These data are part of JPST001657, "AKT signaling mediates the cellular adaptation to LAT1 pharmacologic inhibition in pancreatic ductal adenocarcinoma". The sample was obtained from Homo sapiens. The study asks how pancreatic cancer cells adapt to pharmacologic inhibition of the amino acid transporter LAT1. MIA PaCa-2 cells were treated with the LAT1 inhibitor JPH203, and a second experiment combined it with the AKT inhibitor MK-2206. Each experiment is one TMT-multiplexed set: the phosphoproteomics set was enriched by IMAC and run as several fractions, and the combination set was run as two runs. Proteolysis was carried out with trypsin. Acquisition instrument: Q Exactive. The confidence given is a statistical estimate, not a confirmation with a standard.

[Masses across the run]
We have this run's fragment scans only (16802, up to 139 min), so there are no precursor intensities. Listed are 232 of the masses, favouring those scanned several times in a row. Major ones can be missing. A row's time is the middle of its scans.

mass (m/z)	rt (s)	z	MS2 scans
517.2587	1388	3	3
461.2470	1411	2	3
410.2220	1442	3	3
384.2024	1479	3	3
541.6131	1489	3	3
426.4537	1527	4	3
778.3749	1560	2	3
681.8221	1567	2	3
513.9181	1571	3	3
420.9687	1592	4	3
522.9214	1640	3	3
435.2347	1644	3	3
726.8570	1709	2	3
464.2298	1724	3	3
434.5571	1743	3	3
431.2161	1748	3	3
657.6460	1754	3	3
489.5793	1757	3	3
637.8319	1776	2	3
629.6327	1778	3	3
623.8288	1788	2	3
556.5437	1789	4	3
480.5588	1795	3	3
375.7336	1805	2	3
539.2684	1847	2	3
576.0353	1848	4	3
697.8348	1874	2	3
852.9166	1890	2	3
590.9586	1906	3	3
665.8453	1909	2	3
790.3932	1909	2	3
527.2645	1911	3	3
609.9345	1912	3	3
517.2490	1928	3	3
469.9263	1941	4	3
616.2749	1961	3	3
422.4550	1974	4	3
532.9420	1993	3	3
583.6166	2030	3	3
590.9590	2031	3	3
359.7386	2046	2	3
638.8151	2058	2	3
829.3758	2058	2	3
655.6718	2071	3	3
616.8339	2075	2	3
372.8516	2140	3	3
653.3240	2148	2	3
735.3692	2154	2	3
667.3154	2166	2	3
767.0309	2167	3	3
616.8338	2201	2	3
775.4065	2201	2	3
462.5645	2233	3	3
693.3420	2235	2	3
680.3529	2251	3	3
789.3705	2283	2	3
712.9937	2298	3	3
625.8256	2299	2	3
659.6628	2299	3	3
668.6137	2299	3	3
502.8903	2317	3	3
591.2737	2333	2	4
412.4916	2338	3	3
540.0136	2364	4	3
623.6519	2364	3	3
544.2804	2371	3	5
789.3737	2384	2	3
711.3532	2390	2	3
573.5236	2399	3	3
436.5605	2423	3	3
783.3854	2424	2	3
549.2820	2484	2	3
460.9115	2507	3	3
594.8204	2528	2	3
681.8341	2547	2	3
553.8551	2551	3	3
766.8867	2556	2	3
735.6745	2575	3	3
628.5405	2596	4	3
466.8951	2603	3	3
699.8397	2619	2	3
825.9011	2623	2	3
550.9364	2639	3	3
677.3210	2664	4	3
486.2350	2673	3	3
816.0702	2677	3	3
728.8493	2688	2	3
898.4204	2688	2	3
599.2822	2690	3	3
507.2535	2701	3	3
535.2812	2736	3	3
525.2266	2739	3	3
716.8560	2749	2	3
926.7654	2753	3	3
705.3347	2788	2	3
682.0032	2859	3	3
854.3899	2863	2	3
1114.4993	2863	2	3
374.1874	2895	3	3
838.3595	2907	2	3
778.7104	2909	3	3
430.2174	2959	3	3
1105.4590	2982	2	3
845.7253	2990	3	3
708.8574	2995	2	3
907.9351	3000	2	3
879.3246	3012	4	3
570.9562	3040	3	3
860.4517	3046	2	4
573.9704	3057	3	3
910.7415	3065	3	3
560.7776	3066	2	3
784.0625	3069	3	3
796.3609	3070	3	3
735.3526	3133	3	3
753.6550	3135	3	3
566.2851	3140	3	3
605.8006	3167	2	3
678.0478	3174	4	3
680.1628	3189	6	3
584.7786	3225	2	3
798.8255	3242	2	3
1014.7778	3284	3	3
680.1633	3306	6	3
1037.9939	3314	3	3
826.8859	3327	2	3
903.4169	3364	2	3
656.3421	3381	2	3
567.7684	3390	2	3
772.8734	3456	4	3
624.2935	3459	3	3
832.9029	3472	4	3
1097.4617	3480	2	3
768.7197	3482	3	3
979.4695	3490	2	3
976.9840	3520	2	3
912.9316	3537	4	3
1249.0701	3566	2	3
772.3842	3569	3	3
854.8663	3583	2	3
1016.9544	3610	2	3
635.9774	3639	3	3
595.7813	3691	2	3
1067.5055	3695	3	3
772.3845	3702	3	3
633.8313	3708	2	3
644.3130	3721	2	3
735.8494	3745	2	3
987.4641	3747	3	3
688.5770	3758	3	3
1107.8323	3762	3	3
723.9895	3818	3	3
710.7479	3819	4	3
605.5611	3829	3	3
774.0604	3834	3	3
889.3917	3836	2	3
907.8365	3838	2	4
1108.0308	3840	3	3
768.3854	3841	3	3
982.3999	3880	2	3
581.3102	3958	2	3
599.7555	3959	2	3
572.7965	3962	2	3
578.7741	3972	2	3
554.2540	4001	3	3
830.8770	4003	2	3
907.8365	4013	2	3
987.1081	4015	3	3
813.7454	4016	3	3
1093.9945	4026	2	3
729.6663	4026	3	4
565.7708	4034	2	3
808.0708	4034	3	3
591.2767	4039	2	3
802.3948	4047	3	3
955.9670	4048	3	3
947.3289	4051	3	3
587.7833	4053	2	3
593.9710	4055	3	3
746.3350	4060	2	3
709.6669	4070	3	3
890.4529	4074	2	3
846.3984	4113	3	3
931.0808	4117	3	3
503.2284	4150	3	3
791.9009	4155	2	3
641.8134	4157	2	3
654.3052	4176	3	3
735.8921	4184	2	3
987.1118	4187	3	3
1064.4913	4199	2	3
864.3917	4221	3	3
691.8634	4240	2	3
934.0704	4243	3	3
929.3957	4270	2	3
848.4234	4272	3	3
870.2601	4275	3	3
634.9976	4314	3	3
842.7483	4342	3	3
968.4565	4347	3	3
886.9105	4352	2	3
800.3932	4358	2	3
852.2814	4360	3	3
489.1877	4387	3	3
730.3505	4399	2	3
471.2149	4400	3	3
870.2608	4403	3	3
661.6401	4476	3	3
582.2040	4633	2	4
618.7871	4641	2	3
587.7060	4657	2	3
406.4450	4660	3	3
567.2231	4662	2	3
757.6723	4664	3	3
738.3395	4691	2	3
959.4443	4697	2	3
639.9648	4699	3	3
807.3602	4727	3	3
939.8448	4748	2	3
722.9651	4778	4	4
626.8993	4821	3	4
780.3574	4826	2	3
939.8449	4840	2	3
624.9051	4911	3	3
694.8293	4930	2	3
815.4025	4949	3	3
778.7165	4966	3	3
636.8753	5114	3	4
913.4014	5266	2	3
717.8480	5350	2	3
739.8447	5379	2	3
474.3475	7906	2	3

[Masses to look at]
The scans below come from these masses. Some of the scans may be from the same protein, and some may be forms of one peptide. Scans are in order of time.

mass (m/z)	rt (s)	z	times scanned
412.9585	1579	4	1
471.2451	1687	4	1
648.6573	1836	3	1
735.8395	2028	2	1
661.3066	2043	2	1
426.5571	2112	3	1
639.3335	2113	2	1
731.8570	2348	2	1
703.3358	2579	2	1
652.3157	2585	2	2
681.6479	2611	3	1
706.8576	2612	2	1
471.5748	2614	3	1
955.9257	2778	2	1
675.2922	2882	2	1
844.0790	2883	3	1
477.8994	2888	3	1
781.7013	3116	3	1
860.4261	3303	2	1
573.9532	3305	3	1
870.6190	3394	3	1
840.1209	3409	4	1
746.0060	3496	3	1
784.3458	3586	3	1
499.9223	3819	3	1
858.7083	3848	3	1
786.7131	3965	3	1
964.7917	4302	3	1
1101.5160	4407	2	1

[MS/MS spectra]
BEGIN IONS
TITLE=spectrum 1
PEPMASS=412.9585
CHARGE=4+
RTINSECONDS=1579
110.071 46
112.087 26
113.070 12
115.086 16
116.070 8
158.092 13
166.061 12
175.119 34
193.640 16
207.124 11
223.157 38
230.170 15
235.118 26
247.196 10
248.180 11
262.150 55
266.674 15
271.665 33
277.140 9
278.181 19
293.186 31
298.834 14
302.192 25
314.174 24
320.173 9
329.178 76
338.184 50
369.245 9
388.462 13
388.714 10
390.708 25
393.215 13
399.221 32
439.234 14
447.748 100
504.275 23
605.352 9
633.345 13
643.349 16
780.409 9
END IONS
What each peak is: 175.119 -> y1 | 262.150 -> y2 | 504.275 -> y4 | 399.221 -> y6++ | 447.748 -> y7++ | 298.834 -> y7+++ | 193.640 -> b1++ | 277.140 -> b2++ | 158.092 -> y1-NH3 | 643.349 -> y5-NH3 | 780.409 -> y6-NH3 | 390.708 -> y6-NH3++ | 439.234 -> y7-NH3++ | 271.665 -> b3-H3PO4++ | 329.178 -> b4-H3PO4++ | 388.462 -> precursor-H3PO4++++ | 207.124 -> int(PH-CO) | 235.118 -> int(PH) | 633.345 -> int(PHRLE) | 110.071 -> H immonium | 112.087 -> R-NH3 immonium | 230.170 -> whole tag | 388.714 -> precursor-H3PO4++++ M+1
Peptide: (+229.16)-RS(+79.97)SDPHRLESR
Probability: 60%
Competing matches: (+229.16)-RSS(+79.97)DPHRLESR, 40%
Too few site-determining ions to place the modification firmly.
From: Zinc finger protein 318 (ZNF318, Q5VUA4)

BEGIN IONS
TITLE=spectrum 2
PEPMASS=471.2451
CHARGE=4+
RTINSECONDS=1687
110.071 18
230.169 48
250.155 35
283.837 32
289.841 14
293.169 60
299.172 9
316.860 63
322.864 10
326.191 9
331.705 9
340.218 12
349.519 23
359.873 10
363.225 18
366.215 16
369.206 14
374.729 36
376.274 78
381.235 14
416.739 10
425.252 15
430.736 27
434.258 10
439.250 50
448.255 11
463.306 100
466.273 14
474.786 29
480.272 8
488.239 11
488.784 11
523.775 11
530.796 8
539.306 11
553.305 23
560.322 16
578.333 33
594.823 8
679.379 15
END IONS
What each peak is: 376.274 -> y1 | 463.306 -> y2 | 578.333 -> y3 | 679.379 -> y4 | 340.218 -> b3++ | 488.239 -> b5++ | 560.322 -> y3-H2O | 331.705 -> b3-NH3++ | 374.729 -> b4-H3PO4++ | 439.250 -> b5-H3PO4++ | 488.784 -> b6-H3PO4++ | 553.305 -> b7-H3PO4++ | 110.071 -> H immonium | 230.169 -> whole tag
Peptide: (+229.16)-RRHS(+79.97)EVETDSK(+229.16)
Probability: 99%
Competing matches: n/a
From: Cell growth-regulating nucleolar protein (LYAR, Q9NX58)

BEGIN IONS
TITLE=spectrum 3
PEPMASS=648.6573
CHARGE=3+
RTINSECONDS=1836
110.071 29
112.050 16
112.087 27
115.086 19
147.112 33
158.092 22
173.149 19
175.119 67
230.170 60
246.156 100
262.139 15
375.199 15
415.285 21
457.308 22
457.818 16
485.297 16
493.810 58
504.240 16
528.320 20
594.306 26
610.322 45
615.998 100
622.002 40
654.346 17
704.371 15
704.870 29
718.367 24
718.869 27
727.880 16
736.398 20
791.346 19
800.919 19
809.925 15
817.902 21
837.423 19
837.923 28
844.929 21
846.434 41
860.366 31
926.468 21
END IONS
What each peak is: 175.119 -> y1 | 246.156 -> y2 | 375.199 -> y3 | 504.240 -> y4 | 791.346 -> y7 | 493.810 -> b4++ | 158.092 -> y1-NH3 | 860.366 -> y8-H3PO4 | 485.297 -> b4-NH3++ | 528.320 -> b5-H3PO4++ | 736.398 -> b9-H3PO4++ | 800.919 -> b10-H3PO4++ | 615.998 -> precursor-H3PO4+++ | 112.087 -> R-NH3 immonium | 230.170 -> whole tag
Peptide: (+229.16)-QRK(+229.16)DS(+79.97)ASEEEAR
Probability: 95%
Competing matches: n/a
From: Cell growth-regulating nucleolar protein (LYAR, Q9NX58)

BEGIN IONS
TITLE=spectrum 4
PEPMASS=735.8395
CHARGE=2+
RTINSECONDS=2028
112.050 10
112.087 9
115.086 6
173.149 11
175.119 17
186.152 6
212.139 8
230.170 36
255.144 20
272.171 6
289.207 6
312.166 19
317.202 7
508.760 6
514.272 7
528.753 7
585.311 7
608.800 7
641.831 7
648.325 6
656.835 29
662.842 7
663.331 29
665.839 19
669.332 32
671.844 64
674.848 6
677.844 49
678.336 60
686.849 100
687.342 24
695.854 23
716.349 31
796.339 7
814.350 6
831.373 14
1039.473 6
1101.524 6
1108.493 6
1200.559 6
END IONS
What each peak is: 175.119 -> y1 | 272.171 -> y2 | 514.272 -> y6 | 585.311 -> y7 | 716.349 -> y8 | 831.373 -> y9 | 317.202 -> b1 | 255.144 -> y2-NH3 | 312.166 -> y3-NH3 | 814.350 -> y9-NH3 | 528.753 -> y11-H3PO4++ | 1101.524 -> b10-H3PO4 | 289.207 -> a1 | 686.849 -> precursor-H3PO4++ | 112.087 -> R-NH3 immonium | 230.170 -> whole tag
Peptide: (+229.16)-SS(+79.97)RDMAGGAGPR
Probability: 95%
Competing matches: n/a
From: Kinesin light chain 2 (KLC2, Q9H0B6)

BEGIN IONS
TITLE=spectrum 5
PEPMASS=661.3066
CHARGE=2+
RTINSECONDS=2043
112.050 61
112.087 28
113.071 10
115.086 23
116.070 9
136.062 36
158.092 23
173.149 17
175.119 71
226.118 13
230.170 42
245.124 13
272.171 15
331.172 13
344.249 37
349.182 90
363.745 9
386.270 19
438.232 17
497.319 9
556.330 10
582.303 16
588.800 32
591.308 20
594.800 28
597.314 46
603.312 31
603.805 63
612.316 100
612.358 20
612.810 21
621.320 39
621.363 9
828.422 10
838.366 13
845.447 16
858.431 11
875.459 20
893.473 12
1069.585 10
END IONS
What each peak is: 175.119 -> y1 | 349.182 -> y3 | 386.270 -> b1 | 158.092 -> y1-NH3 | 245.124 -> y2-NH3 | 331.172 -> y3-H2O | 838.366 -> y8-H3PO4 | 875.459 -> b6-H3PO4 | 438.232 -> b6-H3PO4++ | 612.316 -> precursor-H3PO4++ | 112.087 -> R-NH3 immonium | 230.170 -> whole tag
Peptide: (+229.16)-RASS(+79.97)FDSSR
Probability: 60%
Competing matches: (+229.16)-RAS(+79.97)SFDSSR, 30%
Too few site-determining ions to place the modification firmly.
From: Pecanex-like protein 1 (PCNX1, Q96RV3)

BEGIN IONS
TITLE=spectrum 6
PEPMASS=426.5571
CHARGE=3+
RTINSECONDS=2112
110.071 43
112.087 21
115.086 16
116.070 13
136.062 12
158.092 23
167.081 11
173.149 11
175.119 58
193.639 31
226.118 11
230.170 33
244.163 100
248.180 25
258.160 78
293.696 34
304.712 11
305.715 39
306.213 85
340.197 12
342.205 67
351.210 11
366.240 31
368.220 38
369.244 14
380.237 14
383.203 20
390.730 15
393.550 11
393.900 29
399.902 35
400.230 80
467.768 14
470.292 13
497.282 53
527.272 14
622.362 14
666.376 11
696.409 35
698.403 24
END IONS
What each peak is: 175.119 -> y1 | 400.230 -> y4 | 497.282 -> y5 | 193.639 -> b1++ | 258.160 -> b2++ | 158.092 -> y1-NH3 | 383.203 -> y4-NH3 | 342.205 -> b4-H3PO4++ | 390.730 -> b5-H3PO4++ | 467.768 -> b7-H3PO4++ | 393.900 -> precursor-H3PO4+++ | 226.118 -> int(PGA) | 112.087 -> R-NH3 immonium | 230.170 -> whole tag
Peptide: (+229.16)-REVS(+79.97)PPGAR
Probability: 99%
Competing matches: n/a
From: Biorientation of chromosomes in cell division protein 1-like 1 (BOD1L1, Q8NFC6)

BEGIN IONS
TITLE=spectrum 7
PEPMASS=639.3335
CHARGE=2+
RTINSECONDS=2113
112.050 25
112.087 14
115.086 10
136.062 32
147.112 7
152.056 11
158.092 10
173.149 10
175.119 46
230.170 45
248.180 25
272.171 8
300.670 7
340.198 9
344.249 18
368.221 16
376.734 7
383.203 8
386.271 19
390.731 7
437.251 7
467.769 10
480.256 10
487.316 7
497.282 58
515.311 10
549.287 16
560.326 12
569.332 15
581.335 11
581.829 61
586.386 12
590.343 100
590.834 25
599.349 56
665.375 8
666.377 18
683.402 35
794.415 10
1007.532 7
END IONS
What each peak is: 175.119 -> y1 | 497.282 -> y5 | 386.271 -> b1 | 515.311 -> b2 | 158.092 -> y1-NH3 | 383.203 -> y4-NH3 | 480.256 -> y5-NH3 | 665.375 -> y7-H3PO4 | 794.415 -> y8-H3PO4 | 683.402 -> b4-H3PO4 | 390.731 -> b5-H3PO4++ | 467.769 -> b7-H3PO4++ | 487.316 -> a2 | 586.386 -> a3 | 590.343 -> precursor-H3PO4++ | 112.087 -> R-NH3 immonium | 230.170 -> whole tag
Peptide: (+229.16)-REVS(+79.97)PPGAR
Probability: 99%
Competing matches: n/a
From: Biorientation of chromosomes in cell division protein 1-like 1 (BOD1L1, Q8NFC6)

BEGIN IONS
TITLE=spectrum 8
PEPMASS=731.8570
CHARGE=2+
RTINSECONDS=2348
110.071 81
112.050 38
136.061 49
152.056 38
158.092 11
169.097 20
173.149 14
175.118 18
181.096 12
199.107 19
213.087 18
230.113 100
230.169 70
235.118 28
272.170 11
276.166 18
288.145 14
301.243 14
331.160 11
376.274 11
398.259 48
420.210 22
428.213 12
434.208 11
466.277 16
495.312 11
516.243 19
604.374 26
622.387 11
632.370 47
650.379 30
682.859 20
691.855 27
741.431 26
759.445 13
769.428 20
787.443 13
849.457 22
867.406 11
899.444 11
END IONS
What each peak is: 230.113 -> y2 | 331.160 -> y3 | 428.213 -> y4 | 867.406 -> b5 | 434.208 -> b5++ | 213.087 -> y2-NH3 | 398.259 -> b2-H3PO4 | 495.312 -> b3-H3PO4 | 632.370 -> b4-H3PO4 | 769.428 -> b5-H3PO4 | 301.243 -> a1 | 682.859 -> precursor-H3PO4++ | 110.071 -> H immonium | 230.169 -> whole tag
Peptide: (+229.16)-VS(+79.97)PHHPAPTPN
Probability: 99%
Competing matches: n/a
From: Runt-related transcription factor 1 (RUNX1, Q01196)

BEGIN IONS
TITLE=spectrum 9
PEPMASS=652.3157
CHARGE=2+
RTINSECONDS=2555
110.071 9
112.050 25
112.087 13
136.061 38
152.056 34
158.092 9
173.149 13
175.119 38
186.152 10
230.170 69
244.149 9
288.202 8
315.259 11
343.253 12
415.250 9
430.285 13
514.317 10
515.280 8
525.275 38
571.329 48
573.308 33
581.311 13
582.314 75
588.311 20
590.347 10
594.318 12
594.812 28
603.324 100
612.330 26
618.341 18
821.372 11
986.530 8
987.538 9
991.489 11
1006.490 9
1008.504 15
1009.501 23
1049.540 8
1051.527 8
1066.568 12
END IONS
What each peak is: 175.119 -> y1 | 288.202 -> y2 | 415.250 -> b2 | 514.317 -> b3 | 158.092 -> y1-NH3 | 603.324 -> precursor-H3PO4++ | 112.087 -> R-NH3 immonium | 230.170 -> whole tag
Peptide: (+229.16)-NAVT(+79.97)SM(+15.99)SIR
Probability: 50%
Competing matches: (+229.16)-NAVTS(+79.97)M(+15.99)SIR, 30%; (+229.16)-NAVTSM(+15.99)S(+79.97)IR, 15%
Too few site-determining ions to place the modification firmly.
From: Hyccin (HYCC1, Q9BYI3)

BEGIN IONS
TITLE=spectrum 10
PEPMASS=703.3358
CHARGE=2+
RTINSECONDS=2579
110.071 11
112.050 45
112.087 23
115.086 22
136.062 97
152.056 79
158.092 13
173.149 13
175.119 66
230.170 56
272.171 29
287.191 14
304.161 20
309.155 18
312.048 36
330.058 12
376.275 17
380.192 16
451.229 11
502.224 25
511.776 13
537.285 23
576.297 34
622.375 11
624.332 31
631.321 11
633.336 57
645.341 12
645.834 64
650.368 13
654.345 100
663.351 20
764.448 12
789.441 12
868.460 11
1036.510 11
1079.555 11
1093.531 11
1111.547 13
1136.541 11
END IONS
What each peak is: 175.119 -> y1 | 304.161 -> y2 | 287.191 -> b1 | 537.285 -> b3 | 650.368 -> b4 | 158.092 -> y1-NH3 | 502.224 -> y4-H3PO4 | 789.441 -> b5-NH3 | 622.375 -> a4 | 654.345 -> precursor-H3PO4++ | 112.087 -> R-NH3 immonium | 230.170 -> whole tag
Peptide: (+229.16)-GYSIRS(+79.97)EER
Probability: 99%
Competing matches: n/a
From: Zinc finger protein 318 (ZNF318, Q5VUA4)

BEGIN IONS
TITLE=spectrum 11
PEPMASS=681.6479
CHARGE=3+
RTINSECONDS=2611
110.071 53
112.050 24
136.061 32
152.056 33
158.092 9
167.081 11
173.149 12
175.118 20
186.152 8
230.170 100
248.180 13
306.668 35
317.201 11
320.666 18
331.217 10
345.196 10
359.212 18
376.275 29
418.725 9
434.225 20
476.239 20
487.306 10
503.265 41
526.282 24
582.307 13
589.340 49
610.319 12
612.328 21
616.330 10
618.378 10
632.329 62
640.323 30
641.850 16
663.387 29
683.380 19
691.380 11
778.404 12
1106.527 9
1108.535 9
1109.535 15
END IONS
What each peak is: 376.275 -> y1 | 618.378 -> y3 | 778.404 -> y4 | 345.196 -> b1 | 503.265 -> b3 | 640.323 -> b4 | 320.666 -> b4++ | 487.306 -> y2-NH3 | 418.725 -> b6-H3PO4++ | 476.239 -> b7-H3PO4++ | 317.201 -> a1 | 612.328 -> a4 | 110.071 -> H immonium | 230.170 -> whole tag
Peptide: (+229.16)-DTGHLT(+79.97)DSEC(+57.02)NQK(+229.16)
Probability: 99%
Competing matches: n/a
From: Ubiquitin carboxyl-terminal hydrolase 54 (USP54, Q70EL1)

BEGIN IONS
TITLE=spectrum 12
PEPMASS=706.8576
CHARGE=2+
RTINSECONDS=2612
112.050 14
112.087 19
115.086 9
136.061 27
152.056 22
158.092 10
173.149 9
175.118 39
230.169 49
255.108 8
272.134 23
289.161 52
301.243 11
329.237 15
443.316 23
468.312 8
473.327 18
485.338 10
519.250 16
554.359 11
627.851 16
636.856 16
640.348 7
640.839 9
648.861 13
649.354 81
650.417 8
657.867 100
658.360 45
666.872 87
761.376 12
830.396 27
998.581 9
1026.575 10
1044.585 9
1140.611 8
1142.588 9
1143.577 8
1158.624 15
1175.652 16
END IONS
What each peak is: 175.118 -> y1 | 289.161 -> y2 | 519.250 -> y4 | 761.376 -> y6 | 329.237 -> b1 | 485.338 -> b2 | 158.092 -> y1-NH3 | 272.134 -> y2-NH3 | 830.396 -> y7-H3PO4 | 468.312 -> b2-NH3 | 554.359 -> b3-H3PO4 | 1026.575 -> b7-H3PO4 | 1140.611 -> b8-H3PO4 | 301.243 -> a1 | 657.867 -> precursor-H3PO4++ | 112.087 -> R-NH3 immonium | 230.169 -> whole tag
Peptide: (+229.16)-VRS(+79.97)LETENR
Probability: 99%
Competing matches: n/a
From: Keratin, type I cytoskeletal 18 (KRT18, P05783) (or a close relative)

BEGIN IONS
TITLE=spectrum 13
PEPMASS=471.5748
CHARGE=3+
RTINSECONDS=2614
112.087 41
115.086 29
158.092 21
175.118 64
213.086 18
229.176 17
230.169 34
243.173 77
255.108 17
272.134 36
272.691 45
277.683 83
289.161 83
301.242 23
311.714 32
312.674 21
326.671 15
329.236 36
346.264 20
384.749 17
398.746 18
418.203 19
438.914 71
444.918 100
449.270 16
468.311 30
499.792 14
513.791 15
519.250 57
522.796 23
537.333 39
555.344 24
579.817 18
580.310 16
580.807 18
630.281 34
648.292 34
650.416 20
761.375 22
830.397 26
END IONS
The same neutral mass as scan 12, at another charge and at about the same time. Shared peaks include scan 12's b1, y1, y2, y4 and y6.
What each peak is: 175.118 -> y1 | 289.161 -> y2 | 418.203 -> y3 | 519.250 -> y4 | 648.292 -> y5 | 761.375 -> y6 | 329.236 -> b1 | 243.173 -> b2++ | 326.671 -> b3++ | 158.092 -> y1-NH3 | 272.134 -> y2-NH3 | 630.281 -> y5-H2O | 830.397 -> y7-H3PO4 | 468.311 -> b2-NH3 | 277.683 -> b3-H3PO4++ | 398.746 -> b5-H3PO4++ | 449.270 -> b6-H3PO4++ | 513.791 -> b7-H3PO4++ | 301.242 -> a1 | 438.914 -> precursor-H3PO4+++ | 112.087 -> R-NH3 immonium | 230.169 -> whole tag
Peptide: (+229.16)-VRS(+79.97)LETENR
Probability: 99%
Competing matches: n/a
From: Keratin, type I cytoskeletal 18 (KRT18, P05783) (or a close relative)

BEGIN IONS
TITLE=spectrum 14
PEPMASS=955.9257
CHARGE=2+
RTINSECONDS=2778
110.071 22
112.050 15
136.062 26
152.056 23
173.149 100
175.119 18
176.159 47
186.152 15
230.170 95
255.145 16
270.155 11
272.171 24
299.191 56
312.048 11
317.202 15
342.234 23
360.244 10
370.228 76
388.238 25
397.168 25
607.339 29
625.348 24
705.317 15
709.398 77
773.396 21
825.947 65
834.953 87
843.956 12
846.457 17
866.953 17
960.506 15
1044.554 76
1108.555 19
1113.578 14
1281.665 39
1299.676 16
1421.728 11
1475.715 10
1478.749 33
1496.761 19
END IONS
What each peak is: 175.119 -> y1 | 272.171 -> y2 | 773.396 -> y7 | 1108.555 -> y10 | 397.168 -> b1 | 255.145 -> y2-NH3 | 709.398 -> y7-CH4SO | 846.457 -> y8-CH4SO | 1044.554 -> y10-CH4SO | 370.228 -> b2-H3PO4 | 705.317 -> b5-H3PO4 | 110.071 -> H immonium | 230.170 -> whole tag
Peptide: (+229.16)-S(+79.97)APAS(+79.97)PTHPGLM(+15.99)SPR
Probability: 70%
Competing matches: (+229.16)-S(+79.97)APASPTHPGLM(+15.99)S(+79.97)PR, 10%; (+229.16)-S(+79.97)APASPT(+79.97)HPGLM(+15.99)SPR, 10%
Too few site-determining ions to place the modification firmly.
From: Forkhead box protein K1 (FOXK1, P85037)

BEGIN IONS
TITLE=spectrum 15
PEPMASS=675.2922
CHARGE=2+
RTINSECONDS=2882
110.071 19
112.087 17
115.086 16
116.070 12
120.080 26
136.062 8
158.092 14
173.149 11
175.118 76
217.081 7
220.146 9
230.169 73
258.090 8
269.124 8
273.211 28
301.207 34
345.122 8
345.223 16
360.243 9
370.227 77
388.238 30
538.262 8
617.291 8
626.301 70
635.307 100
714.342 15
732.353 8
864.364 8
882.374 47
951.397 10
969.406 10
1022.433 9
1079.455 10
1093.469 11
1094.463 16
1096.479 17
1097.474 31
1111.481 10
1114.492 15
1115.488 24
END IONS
What each peak is: 175.118 -> y1 | 538.262 -> y4 | 882.374 -> y7 | 301.207 -> b1 | 158.092 -> y1-NH3 | 864.364 -> y7-H2O | 951.397 -> y8-H3PO4 | 370.227 -> b2-H3PO4 | 714.342 -> b5-H3PO4 | 273.211 -> a1 | 626.301 -> precursor-H3PO4++ | 217.081 -> int(SE) | 258.090 -> int(PC(+57.02)) | 345.122 -> int(PC(+57.02)S) | 112.087 -> R-NH3 immonium | 120.080 -> F immonium | 230.169 -> whole tag
Peptide: (+229.16)-AS(+79.97)PC(+57.02)SFSER
Probability: 85%
Competing matches: (+229.16)-ASPC(+57.02)S(+79.97)FSER, 10%
Too few site-determining ions to place the modification firmly.
From: Brain-enriched guanylate kinase-associated protein (BEGAIN, Q9BUH8)

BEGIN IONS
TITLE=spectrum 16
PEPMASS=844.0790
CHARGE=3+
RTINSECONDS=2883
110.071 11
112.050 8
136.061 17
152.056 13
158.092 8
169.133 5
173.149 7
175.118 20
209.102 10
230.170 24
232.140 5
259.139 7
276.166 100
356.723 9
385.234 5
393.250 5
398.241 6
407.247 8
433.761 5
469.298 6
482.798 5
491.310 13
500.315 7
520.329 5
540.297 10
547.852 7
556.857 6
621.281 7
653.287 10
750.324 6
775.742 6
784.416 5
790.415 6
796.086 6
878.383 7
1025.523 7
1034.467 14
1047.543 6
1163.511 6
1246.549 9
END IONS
What each peak is: 175.118 -> y1 | 276.166 -> y2 | 621.281 -> y5 | 750.324 -> y6 | 878.383 -> y7 | 1034.467 -> y9 | 1163.511 -> y10 | 158.092 -> y1-NH3 | 259.139 -> y2-NH3 | 1246.549 -> y11-CH4SO | 356.723 -> b4-H3PO4++ | 407.247 -> b5-H3PO4++ | 230.170 -> whole tag
Peptide: (+229.16)-RRTS(+79.97)TPVIM(+15.99)EGVQEETDTR
Probability: 55%
Competing matches: (+229.16)-RRT(+79.97)STPVIM(+15.99)EGVQEETDTR, 30%; (+229.16)-RRTST(+79.97)PVIM(+15.99)EGVQEETDTR, 10%
Too few site-determining ions to place the modification firmly.
From: Biorientation of chromosomes in cell division protein 1-like 1 (BOD1L1, Q8NFC6)

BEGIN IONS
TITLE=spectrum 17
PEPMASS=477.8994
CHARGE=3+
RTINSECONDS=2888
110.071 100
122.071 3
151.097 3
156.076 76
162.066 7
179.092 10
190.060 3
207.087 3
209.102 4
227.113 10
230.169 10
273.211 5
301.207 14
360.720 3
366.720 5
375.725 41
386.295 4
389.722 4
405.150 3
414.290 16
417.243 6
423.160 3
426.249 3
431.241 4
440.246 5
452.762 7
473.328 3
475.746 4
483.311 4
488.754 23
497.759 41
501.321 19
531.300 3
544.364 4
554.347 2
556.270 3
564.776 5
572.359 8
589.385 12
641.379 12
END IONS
What each peak is: 156.076 -> y1 | 227.113 -> y2 | 556.270 -> y5 | 301.207 -> b1 | 414.290 -> b2 | 501.321 -> b3 | 572.359 -> b4 | 209.102 -> y2-H2O | 483.311 -> b3-H2O | 554.347 -> b4-H2O | 641.379 -> b5-H3PO4 | 389.722 -> b6-H3PO4++ | 440.246 -> b7-H3PO4++ | 497.759 -> b8-H3PO4++ | 273.211 -> a1 | 386.295 -> a2 | 473.328 -> a3 | 544.364 -> a4 | 110.071 -> H immonium | 230.169 -> whole tag
Peptide: (+229.16)-ALSAS(+79.97)HTDLAH
Probability: 98%
Competing matches: n/a
From: Isoform N of Kinesin light chain 1 (KLC1, Q07866-6) (or a close relative)

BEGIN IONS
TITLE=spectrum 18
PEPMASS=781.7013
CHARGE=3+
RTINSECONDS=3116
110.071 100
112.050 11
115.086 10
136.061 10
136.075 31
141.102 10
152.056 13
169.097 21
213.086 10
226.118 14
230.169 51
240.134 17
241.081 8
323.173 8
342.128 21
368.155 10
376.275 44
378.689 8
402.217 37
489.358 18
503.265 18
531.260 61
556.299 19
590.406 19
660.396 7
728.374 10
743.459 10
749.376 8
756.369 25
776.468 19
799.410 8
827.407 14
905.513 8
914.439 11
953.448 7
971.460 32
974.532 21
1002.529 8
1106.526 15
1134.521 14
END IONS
What each peak is: 376.275 -> y1 | 489.358 -> y2 | 590.406 -> y3 | 776.468 -> y5 | 905.513 -> y6 | 402.217 -> b2 | 531.260 -> b3 | 756.369 -> b5 | 827.407 -> b6 | 914.439 -> b7 | 971.460 -> b8 | 1134.521 -> b9 | 974.532 -> y7-H3PO4 | 556.299 -> y8-H3PO4++ | 953.448 -> b8-H2O | 503.265 -> a3 | 728.374 -> a5 | 799.410 -> a6 | 1106.526 -> a9 | 226.118 -> int(PQ) | 342.128 -> int(DEP) | 110.071 -> H immonium | 136.075 -> Y immonium | 230.169 -> whole tag
Peptide: (+229.16)-GDEPQASGYHS(+79.97)EGETLK(+229.16)
Probability: 99%
Competing matches: n/a
From: Ubiquitin carboxyl-terminal hydrolase 54 (USP54, Q70EL1)

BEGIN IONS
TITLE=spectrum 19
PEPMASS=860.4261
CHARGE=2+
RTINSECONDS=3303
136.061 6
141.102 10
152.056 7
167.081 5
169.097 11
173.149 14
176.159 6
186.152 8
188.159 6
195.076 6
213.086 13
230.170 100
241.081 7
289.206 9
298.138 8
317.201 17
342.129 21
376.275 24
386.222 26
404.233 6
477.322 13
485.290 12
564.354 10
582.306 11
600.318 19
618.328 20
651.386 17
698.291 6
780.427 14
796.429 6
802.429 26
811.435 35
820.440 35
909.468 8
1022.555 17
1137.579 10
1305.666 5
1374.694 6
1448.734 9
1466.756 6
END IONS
What each peak is: 376.275 -> y1 | 477.322 -> y2 | 564.354 -> y3 | 651.386 -> y4 | 780.427 -> y5 | 909.468 -> y6 | 1022.555 -> y7 | 1137.579 -> y8 | 317.201 -> b1 | 698.291 -> b4 | 1305.666 -> y10-H3PO4 | 386.222 -> b2-H3PO4 | 485.290 -> b3-H3PO4 | 600.318 -> b4-H3PO4 | 289.206 -> a1 | 811.435 -> precursor-H3PO4++ | 230.170 -> whole tag
Peptide: (+229.16)-SS(+79.97)VDLEESSTK(+229.16)
Probability: 99%
Competing matches: n/a
From: Biorientation of chromosomes in cell division protein 1-like 1 (BOD1L1, Q8NFC6)

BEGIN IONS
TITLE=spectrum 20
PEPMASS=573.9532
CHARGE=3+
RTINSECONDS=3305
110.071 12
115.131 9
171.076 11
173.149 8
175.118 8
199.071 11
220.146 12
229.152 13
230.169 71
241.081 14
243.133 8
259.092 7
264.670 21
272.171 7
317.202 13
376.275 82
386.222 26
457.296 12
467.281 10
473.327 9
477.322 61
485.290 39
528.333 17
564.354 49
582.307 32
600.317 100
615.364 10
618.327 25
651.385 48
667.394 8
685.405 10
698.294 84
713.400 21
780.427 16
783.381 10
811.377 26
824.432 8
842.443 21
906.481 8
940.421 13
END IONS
The same neutral mass as scan 19, in a different charge state and at about the same time. Recurring here: scan 19's b1, b4, y1, y2, y3, y4 and y5.
What each peak is: 376.275 -> y1 | 477.322 -> y2 | 564.354 -> y3 | 651.385 -> y4 | 780.427 -> y5 | 317.202 -> b1 | 698.294 -> b4 | 811.377 -> b5 | 940.421 -> b6 | 386.222 -> b2-H3PO4 | 485.290 -> b3-H3PO4 | 600.317 -> b4-H3PO4 | 713.400 -> b5-H3PO4 | 842.443 -> b6-H3PO4 | 783.381 -> a5 | 241.081 -> int(EE-H2O) | 243.133 -> int(LE) | 259.092 -> int(EE) | 230.169 -> whole tag
Peptide: (+229.16)-SS(+79.97)VDLEESSTK(+229.16)
Probability: 98%
Competing matches: n/a
From: Biorientation of chromosomes in cell division protein 1-like 1 (BOD1L1, Q8NFC6)

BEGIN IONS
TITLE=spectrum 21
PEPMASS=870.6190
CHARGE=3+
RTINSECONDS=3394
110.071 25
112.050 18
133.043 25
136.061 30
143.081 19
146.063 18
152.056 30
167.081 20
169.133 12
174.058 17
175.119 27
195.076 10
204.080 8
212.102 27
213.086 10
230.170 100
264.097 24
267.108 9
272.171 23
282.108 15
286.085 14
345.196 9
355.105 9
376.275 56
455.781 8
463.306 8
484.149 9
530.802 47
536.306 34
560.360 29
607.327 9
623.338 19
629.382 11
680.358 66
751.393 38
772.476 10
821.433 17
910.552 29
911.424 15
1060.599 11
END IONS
What each peak is: 376.275 -> y1 | 536.306 -> y2 | 623.338 -> y3 | 680.358 -> y4 | 751.393 -> y5 | 911.424 -> y6 | 174.058 -> b1 | 146.063 -> a1 | 133.043 -> C(cam) immonium | 230.170 -> whole tag
Peptide: (+42.01)-MDPNC(+57.02)S(+79.97)C(+57.02)EAGGS(+79.97)C(+57.02)AC(+57.02)AGSC(+57.02)K(+229.16)
Probability: 90%
Competing matches: n/a
From: Metallothionein-1H (MT1H, P80294)

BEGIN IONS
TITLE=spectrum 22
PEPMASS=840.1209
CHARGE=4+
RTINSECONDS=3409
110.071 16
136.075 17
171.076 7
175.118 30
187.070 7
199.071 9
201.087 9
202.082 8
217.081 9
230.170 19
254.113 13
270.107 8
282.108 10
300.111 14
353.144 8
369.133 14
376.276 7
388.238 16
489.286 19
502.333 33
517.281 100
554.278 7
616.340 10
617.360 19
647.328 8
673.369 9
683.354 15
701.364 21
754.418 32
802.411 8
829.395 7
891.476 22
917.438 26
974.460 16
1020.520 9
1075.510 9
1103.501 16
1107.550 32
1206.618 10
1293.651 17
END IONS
What each peak is: 175.118 -> y1 | 502.333 -> y4 | 617.360 -> y5 | 754.418 -> y6 | 891.476 -> y7 | 1020.520 -> y8 | 1107.550 -> y9 | 554.278 -> y9++ | 1206.618 -> y10 | 1293.651 -> y11 | 647.328 -> y11++ | 829.395 -> y14++ | 388.238 -> b2 | 517.281 -> b3 | 701.364 -> b5 | 802.411 -> b6 | 917.438 -> b7 | 974.460 -> b8 | 1103.501 -> b9 | 683.354 -> b5-H2O | 489.286 -> a3 | 673.369 -> a5 | 1075.510 -> a9 | 187.070 -> int(GE) | 199.071 -> int(TD-H2O) | 201.087 -> int(EA) | 202.082 -> int(SN) | 217.081 -> int(TD) | 110.071 -> H immonium | 136.075 -> Y immonium | 230.170 -> whole tag
Peptide: (+229.16)-GTEPSTDGETS(+79.97)EAESNYSVSEHHDTILR
Probability: 65%
Competing matches: (+229.16)-GTEPSTDGET(+79.97)SEAESNYSVSEHHDTILR, 25%; (+229.16)-GTEPSTDGETSEAES(+79.97)NYSVSEHHDTILR, 5%
Too few site-determining ions to place the modification firmly.
From: Deoxynucleotidyltransferase terminal-interacting protein 2 (DNTTIP2, Q5QJE6)

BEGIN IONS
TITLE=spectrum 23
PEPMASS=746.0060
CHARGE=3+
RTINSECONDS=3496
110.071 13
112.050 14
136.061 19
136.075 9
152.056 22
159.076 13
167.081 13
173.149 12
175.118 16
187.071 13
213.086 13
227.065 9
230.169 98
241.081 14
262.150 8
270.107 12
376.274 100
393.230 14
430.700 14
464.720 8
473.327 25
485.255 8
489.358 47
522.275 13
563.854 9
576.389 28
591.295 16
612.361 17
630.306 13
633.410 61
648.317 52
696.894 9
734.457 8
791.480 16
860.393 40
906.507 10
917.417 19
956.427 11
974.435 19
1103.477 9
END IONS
What each peak is: 376.274 -> y1 | 489.358 -> y2 | 576.389 -> y3 | 633.410 -> y4 | 734.457 -> y5 | 791.480 -> y6 | 906.507 -> y7 | 393.230 -> b1 | 522.275 -> b2 | 591.295 -> b3-H3PO4 | 648.317 -> b4-H3PO4 | 860.393 -> b6-H3PO4 | 917.417 -> b7-H3PO4 | 974.435 -> b8-H3PO4 | 1103.477 -> b9-H3PO4 | 159.076 -> int(GT) | 187.071 -> int(GE) | 213.086 -> int(PD) | 270.107 -> int(GPD) | 136.075 -> Y immonium | 230.169 -> whole tag
Peptide: (+229.16)-YES(+79.97)GPDGGEEDGTGSLK(+229.16)
Probability: 99%
Competing matches: n/a
From: Isoform N of Kinesin light chain 1 (KLC1, Q07866-6)

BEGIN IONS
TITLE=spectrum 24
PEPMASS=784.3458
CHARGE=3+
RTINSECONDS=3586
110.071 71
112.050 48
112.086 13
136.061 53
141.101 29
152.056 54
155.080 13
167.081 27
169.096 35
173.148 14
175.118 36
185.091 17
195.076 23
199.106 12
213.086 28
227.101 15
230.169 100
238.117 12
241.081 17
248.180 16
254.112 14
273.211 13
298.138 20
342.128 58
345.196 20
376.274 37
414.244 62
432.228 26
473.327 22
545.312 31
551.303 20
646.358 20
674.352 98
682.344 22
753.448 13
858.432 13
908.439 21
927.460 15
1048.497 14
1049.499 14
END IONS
What each peak is: 175.118 -> y1 | 414.244 -> y4 | 551.303 -> y5 | 682.344 -> y6 | 908.439 -> y8 | 345.196 -> b1 | 432.228 -> b2 | 545.312 -> b3 | 674.352 -> b4 | 858.432 -> b6 | 1048.497 -> y10-H3PO4 | 927.460 -> b7-H2O | 646.358 -> a4 | 110.071 -> H immonium | 112.086 -> R-NH3 immonium | 230.169 -> whole tag | 1049.499 -> y10-H3PO4 M+1
Peptide: (+229.16)-DSLEPSSMEAS(+79.97)PEMHPAAR
Probability: 98%
Competing matches: n/a
From: Brain-enriched guanylate kinase-associated protein (BEGAIN, Q9BUH8)

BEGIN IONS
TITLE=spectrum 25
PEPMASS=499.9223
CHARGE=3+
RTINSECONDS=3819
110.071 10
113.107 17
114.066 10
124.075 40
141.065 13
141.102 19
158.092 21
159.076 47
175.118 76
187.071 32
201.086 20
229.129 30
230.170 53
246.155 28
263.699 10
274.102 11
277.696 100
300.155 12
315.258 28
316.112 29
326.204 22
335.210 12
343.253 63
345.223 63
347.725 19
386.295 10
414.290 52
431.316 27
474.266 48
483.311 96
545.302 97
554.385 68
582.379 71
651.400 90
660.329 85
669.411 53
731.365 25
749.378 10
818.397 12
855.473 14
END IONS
What each peak is: 175.118 -> y1 | 246.155 -> y2 | 345.223 -> y3 | 474.266 -> y4 | 545.302 -> y5 | 660.329 -> y6 | 731.365 -> y7 | 818.397 -> y8 | 343.253 -> b1 | 414.290 -> b2 | 158.092 -> y1-NH3 | 229.129 -> y2-NH3 | 483.311 -> b3-H3PO4 | 582.379 -> b4-H3PO4 | 669.411 -> b5-H3PO4 | 749.378 -> b5-H2O | 855.473 -> b7-H3PO4 | 315.258 -> a1 | 386.295 -> a2 | 141.065 -> int(SA-H2O) | 159.076 -> int(SA) | 187.071 -> int(AD) | 201.086 -> int(AE) | 274.102 -> int(SAD) | 300.155 -> int(AEV) | 316.112 -> int(DAE) | 230.170 -> whole tag
Peptide: (+229.16)-LAS(+79.97)VSADAEVAR
Probability: 99%
Competing matches: n/a
From: Microtubule-associated protein 2 (MAP2, P11137)

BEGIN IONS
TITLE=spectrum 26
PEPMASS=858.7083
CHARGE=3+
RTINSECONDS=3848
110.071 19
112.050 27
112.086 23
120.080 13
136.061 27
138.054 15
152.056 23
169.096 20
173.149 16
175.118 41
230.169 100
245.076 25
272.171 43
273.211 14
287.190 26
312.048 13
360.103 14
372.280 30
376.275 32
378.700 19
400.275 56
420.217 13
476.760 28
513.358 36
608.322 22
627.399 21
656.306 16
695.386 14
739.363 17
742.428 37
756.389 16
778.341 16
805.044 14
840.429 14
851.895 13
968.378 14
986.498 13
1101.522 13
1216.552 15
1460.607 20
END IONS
What each peak is: 175.118 -> y1 | 272.171 -> y2 | 287.190 -> b1 | 400.275 -> b2 | 513.358 -> b3 | 627.399 -> b4 | 742.428 -> b5 | 986.498 -> b7 | 1101.522 -> b8 | 1216.552 -> b9 | 1460.607 -> b11 | 756.389 -> y7-H3PO4 | 378.700 -> y7-H3PO4++ | 840.429 -> b6-NH3 | 372.280 -> a2 | 245.076 -> int(DE) | 360.103 -> int(DDE) | 112.086 -> R-NH3 immonium | 230.169 -> whole tag
Peptide: (+229.16)-GIINDDEDDEDLM(+15.99)MAS(+79.97)GRPR
Probability: 85%
Competing matches: (+229.16)-GIINDDEDDEDLMM(+15.99)AS(+79.97)GRPR, 10%
Too few site-determining ions to place the modification firmly.
From: WD repeat and HMG-box DNA-binding protein 1 (WDHD1, O75717)

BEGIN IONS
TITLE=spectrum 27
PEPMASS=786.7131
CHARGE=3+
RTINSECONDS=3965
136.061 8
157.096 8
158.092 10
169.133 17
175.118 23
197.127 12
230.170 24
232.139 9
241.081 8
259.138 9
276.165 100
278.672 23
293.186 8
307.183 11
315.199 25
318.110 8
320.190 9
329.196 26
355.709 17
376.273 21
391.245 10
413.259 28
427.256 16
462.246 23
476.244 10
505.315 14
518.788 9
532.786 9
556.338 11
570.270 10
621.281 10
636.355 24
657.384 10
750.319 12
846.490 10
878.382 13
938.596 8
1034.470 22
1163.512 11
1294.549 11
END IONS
What each peak is: 175.118 -> y1 | 276.165 -> y2 | 621.281 -> y5 | 750.319 -> y6 | 878.382 -> y7 | 1034.470 -> y9 | 1163.512 -> y10 | 1294.549 -> y11 | 476.244 -> b6++ | 532.786 -> b7++ | 158.092 -> y1-NH3 | 259.138 -> y2-NH3 | 556.338 -> b3-H3PO4 | 278.672 -> b3-H3PO4++ | 657.384 -> b4-H3PO4 | 329.196 -> b4-H3PO4++ | 427.256 -> b6-H3PO4++ | 157.096 -> int(GV) | 169.133 -> int(PV-CO) | 197.127 -> int(PV) | 318.110 -> int(MEG) | 230.170 -> whole tag
Peptide: (+229.16)-RTS(+79.97)TPVIMEGVQEETDTR
Probability: 70%
Competing matches: (+229.16)-RT(+79.97)STPVIMEGVQEETDTR, 20%; (+229.16)-RTST(+79.97)PVIMEGVQEETDTR, 10%
Too few site-determining ions to place the modification firmly.
From: Biorientation of chromosomes in cell division protein 1-like 1 (BOD1L1, Q8NFC6)

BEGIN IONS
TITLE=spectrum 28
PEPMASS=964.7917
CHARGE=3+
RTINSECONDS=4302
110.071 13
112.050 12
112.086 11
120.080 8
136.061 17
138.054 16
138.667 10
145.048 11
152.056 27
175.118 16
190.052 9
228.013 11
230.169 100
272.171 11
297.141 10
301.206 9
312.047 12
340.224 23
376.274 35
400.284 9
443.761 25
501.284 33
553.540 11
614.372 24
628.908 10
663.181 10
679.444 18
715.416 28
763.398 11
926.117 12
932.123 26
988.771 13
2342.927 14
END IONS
What each peak is: 376.274 -> y1 | 679.444 -> y3 | 340.224 -> y3++ | 301.206 -> b1 | 501.284 -> b3 | 614.372 -> b4 | 715.416 -> b5 | 112.086 -> R-NH3 immonium | 120.080 -> F immonium | 230.169 -> whole tag
Peptide: (+229.16)-AAELTAT(+79.97)QVEEEEEEEDFRK(+229.16) via the M+1 peak
Probability: 85%
Competing matches: n/a
From: WD repeat and HMG-box DNA-binding protein 1 (WDHD1, O75717)

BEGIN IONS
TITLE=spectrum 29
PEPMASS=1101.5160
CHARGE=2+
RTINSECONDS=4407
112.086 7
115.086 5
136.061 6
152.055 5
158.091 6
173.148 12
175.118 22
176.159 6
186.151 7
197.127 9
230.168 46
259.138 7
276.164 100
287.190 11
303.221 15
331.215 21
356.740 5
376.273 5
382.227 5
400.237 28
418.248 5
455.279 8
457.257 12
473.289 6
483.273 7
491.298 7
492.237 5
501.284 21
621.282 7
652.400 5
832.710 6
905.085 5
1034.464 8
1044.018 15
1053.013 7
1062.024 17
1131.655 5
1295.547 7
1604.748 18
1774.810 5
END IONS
What each peak is: 175.118 -> y1 | 276.164 -> y2 | 492.237 -> y4 | 621.282 -> y5 | 1034.464 -> y9 | 331.215 -> b1 | 418.248 -> b2 | 158.091 -> y1-NH3 | 259.138 -> y2-NH3 | 400.237 -> b2-H2O | 501.284 -> b3-H3PO4 | 303.221 -> a1 | 197.127 -> int(PV) | 112.086 -> R-NH3 immonium | 230.168 -> whole tag
Peptide: (+229.16)-TST(+79.97)PVIMEGVQEETDTR
Probability: 95%
Competing matches: n/a
From: Biorientation of chromosomes in cell division protein 1-like 1 (BOD1L1, Q8NFC6)

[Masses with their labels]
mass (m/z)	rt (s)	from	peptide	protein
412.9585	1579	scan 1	(+229.16)-RS(+79.97)SDPHRLESR (site uncertain)	ZNF318
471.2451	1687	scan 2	(+229.16)-RRHS(+79.97)EVETDSK(+229.16)	LYAR
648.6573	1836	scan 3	(+229.16)-QRK(+229.16)DS(+79.97)ASEEEAR	LYAR
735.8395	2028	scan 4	(+229.16)-SS(+79.97)RDMAGGAGPR	KLC2
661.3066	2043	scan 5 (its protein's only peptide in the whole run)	(+229.16)-RASS(+79.97)FDSSR (site uncertain)	PCNX1 (rests on one peptide)
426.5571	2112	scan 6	(+229.16)-REVS(+79.97)PPGAR	BOD1L1
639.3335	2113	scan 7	(+229.16)-REVS(+79.97)PPGAR	BOD1L1
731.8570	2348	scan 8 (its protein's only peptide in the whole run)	(+229.16)-VS(+79.97)PHHPAPTPN	RUNX1 (rests on one peptide)
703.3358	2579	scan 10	(+229.16)-GYSIRS(+79.97)EER	ZNF318
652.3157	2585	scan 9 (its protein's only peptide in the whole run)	(+229.16)-NAVT(+79.97)SM(+15.99)SIR (site uncertain)	HYCC1 (rests on one peptide)
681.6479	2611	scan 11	(+229.16)-DTGHLT(+79.97)DSEC(+57.02)NQK(+229.16)	USP54
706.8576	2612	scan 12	(+229.16)-VRS(+79.97)LETENR	KRT18 (or a close relative)
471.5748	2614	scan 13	(+229.16)-VRS(+79.97)LETENR	KRT18 (or a close relative)
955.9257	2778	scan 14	(+229.16)-S(+79.97)APAS(+79.97)PTHPGLM(+15.99)SPR (site uncertain)	FOXK1
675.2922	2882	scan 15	(+229.16)-AS(+79.97)PC(+57.02)SFSER (site uncertain)	BEGAIN
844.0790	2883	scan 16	(+229.16)-RRTS(+79.97)TPVIM(+15.99)EGVQEETDTR (site uncertain)	BOD1L1
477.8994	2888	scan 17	(+229.16)-ALSAS(+79.97)HTDLAH	KLC1 (or a close relative)
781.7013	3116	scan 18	(+229.16)-GDEPQASGYHS(+79.97)EGETLK(+229.16)	USP54
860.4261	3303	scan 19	(+229.16)-SS(+79.97)VDLEESSTK(+229.16)	BOD1L1
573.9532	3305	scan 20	(+229.16)-SS(+79.97)VDLEESSTK(+229.16)	BOD1L1
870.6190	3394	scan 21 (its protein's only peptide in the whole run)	(+42.01)-MDPNC(+57.02)S(+79.97)C(+57.02)EAGGS(+79.97)C(+57.02)AC(+57.02)AGSC(+57.02)K(+229.16)	MT1H (rests on one peptide)
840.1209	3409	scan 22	(+229.16)-GTEPSTDGETS(+79.97)EAESNYSVSEHHDTILR (site uncertain)	DNTTIP2
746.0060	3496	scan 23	(+229.16)-YES(+79.97)GPDGGEEDGTGSLK(+229.16)	KLC1
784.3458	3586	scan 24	(+229.16)-DSLEPSSMEAS(+79.97)PEMHPAAR	BEGAIN
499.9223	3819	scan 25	(+229.16)-LAS(+79.97)VSADAEVAR	MAP2
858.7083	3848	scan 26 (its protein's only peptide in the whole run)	(+229.16)-GIINDDEDDEDLM(+15.99)MAS(+79.97)GRPR (site uncertain)	WDHD1 (rests on one peptide)
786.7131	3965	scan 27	(+229.16)-RTS(+79.97)TPVIMEGVQEETDTR (site uncertain)	BOD1L1
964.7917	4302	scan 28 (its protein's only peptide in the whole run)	(+229.16)-AAELTAT(+79.97)QVEEEEEEEDFRK(+229.16) via the M+1 peak	WDHD1 (rests on one peptide)
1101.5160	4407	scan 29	(+229.16)-TST(+79.97)PVIMEGVQEETDTR	BOD1L1

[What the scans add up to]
- Scans 1 and 10: 2 peptides of Zinc finger protein 318 (ZNF318, Q5VUA4). These scans cover residues 259-267 and 669-679 of its 2279 residues.
- Scans 2 and 3: 2 peptides of Cell growth-regulating nucleolar protein (LYAR, Q9NX58). These scans cover residues 254-265 and 273-283 of its 379 residues.
- Scans 6, 7, 16, 19, 20, 27 and 29: 5 peptides of Biorientation of chromosomes in cell division protein 1-like 1 (BOD1L1, Q8NFC6). These scans cover residues 537-547, 656-674 and 3026-3034 of its 3051 residues.
- Scans 11 and 18: 2 peptides of Ubiquitin carboxyl-terminal hydrolase 54 (USP54, Q70EL1). These scans cover residues 437-449 and 471-487 of its 1684 residues.
- Scans 15 and 24: 2 peptides of Brain-enriched guanylate kinase-associated protein (BEGAIN, Q9BUH8). These scans cover residues 439-447 and 543-561 of its 593 residues.
- Scans 17 and 23: 2 peptides of Isoform N of Kinesin light chain 1 (KLC1, Q07866-6). These scans cover residues 532-548 and 618-628 of its 628 residues. 1 of the peptides could also come from a close relative.
- Scans 26 and 28: 2 peptides of WD repeat and HMG-box DNA-binding protein 1 (WDHD1, O75717). These scans cover residues 352-371 and 820-839 of its 1129 residues.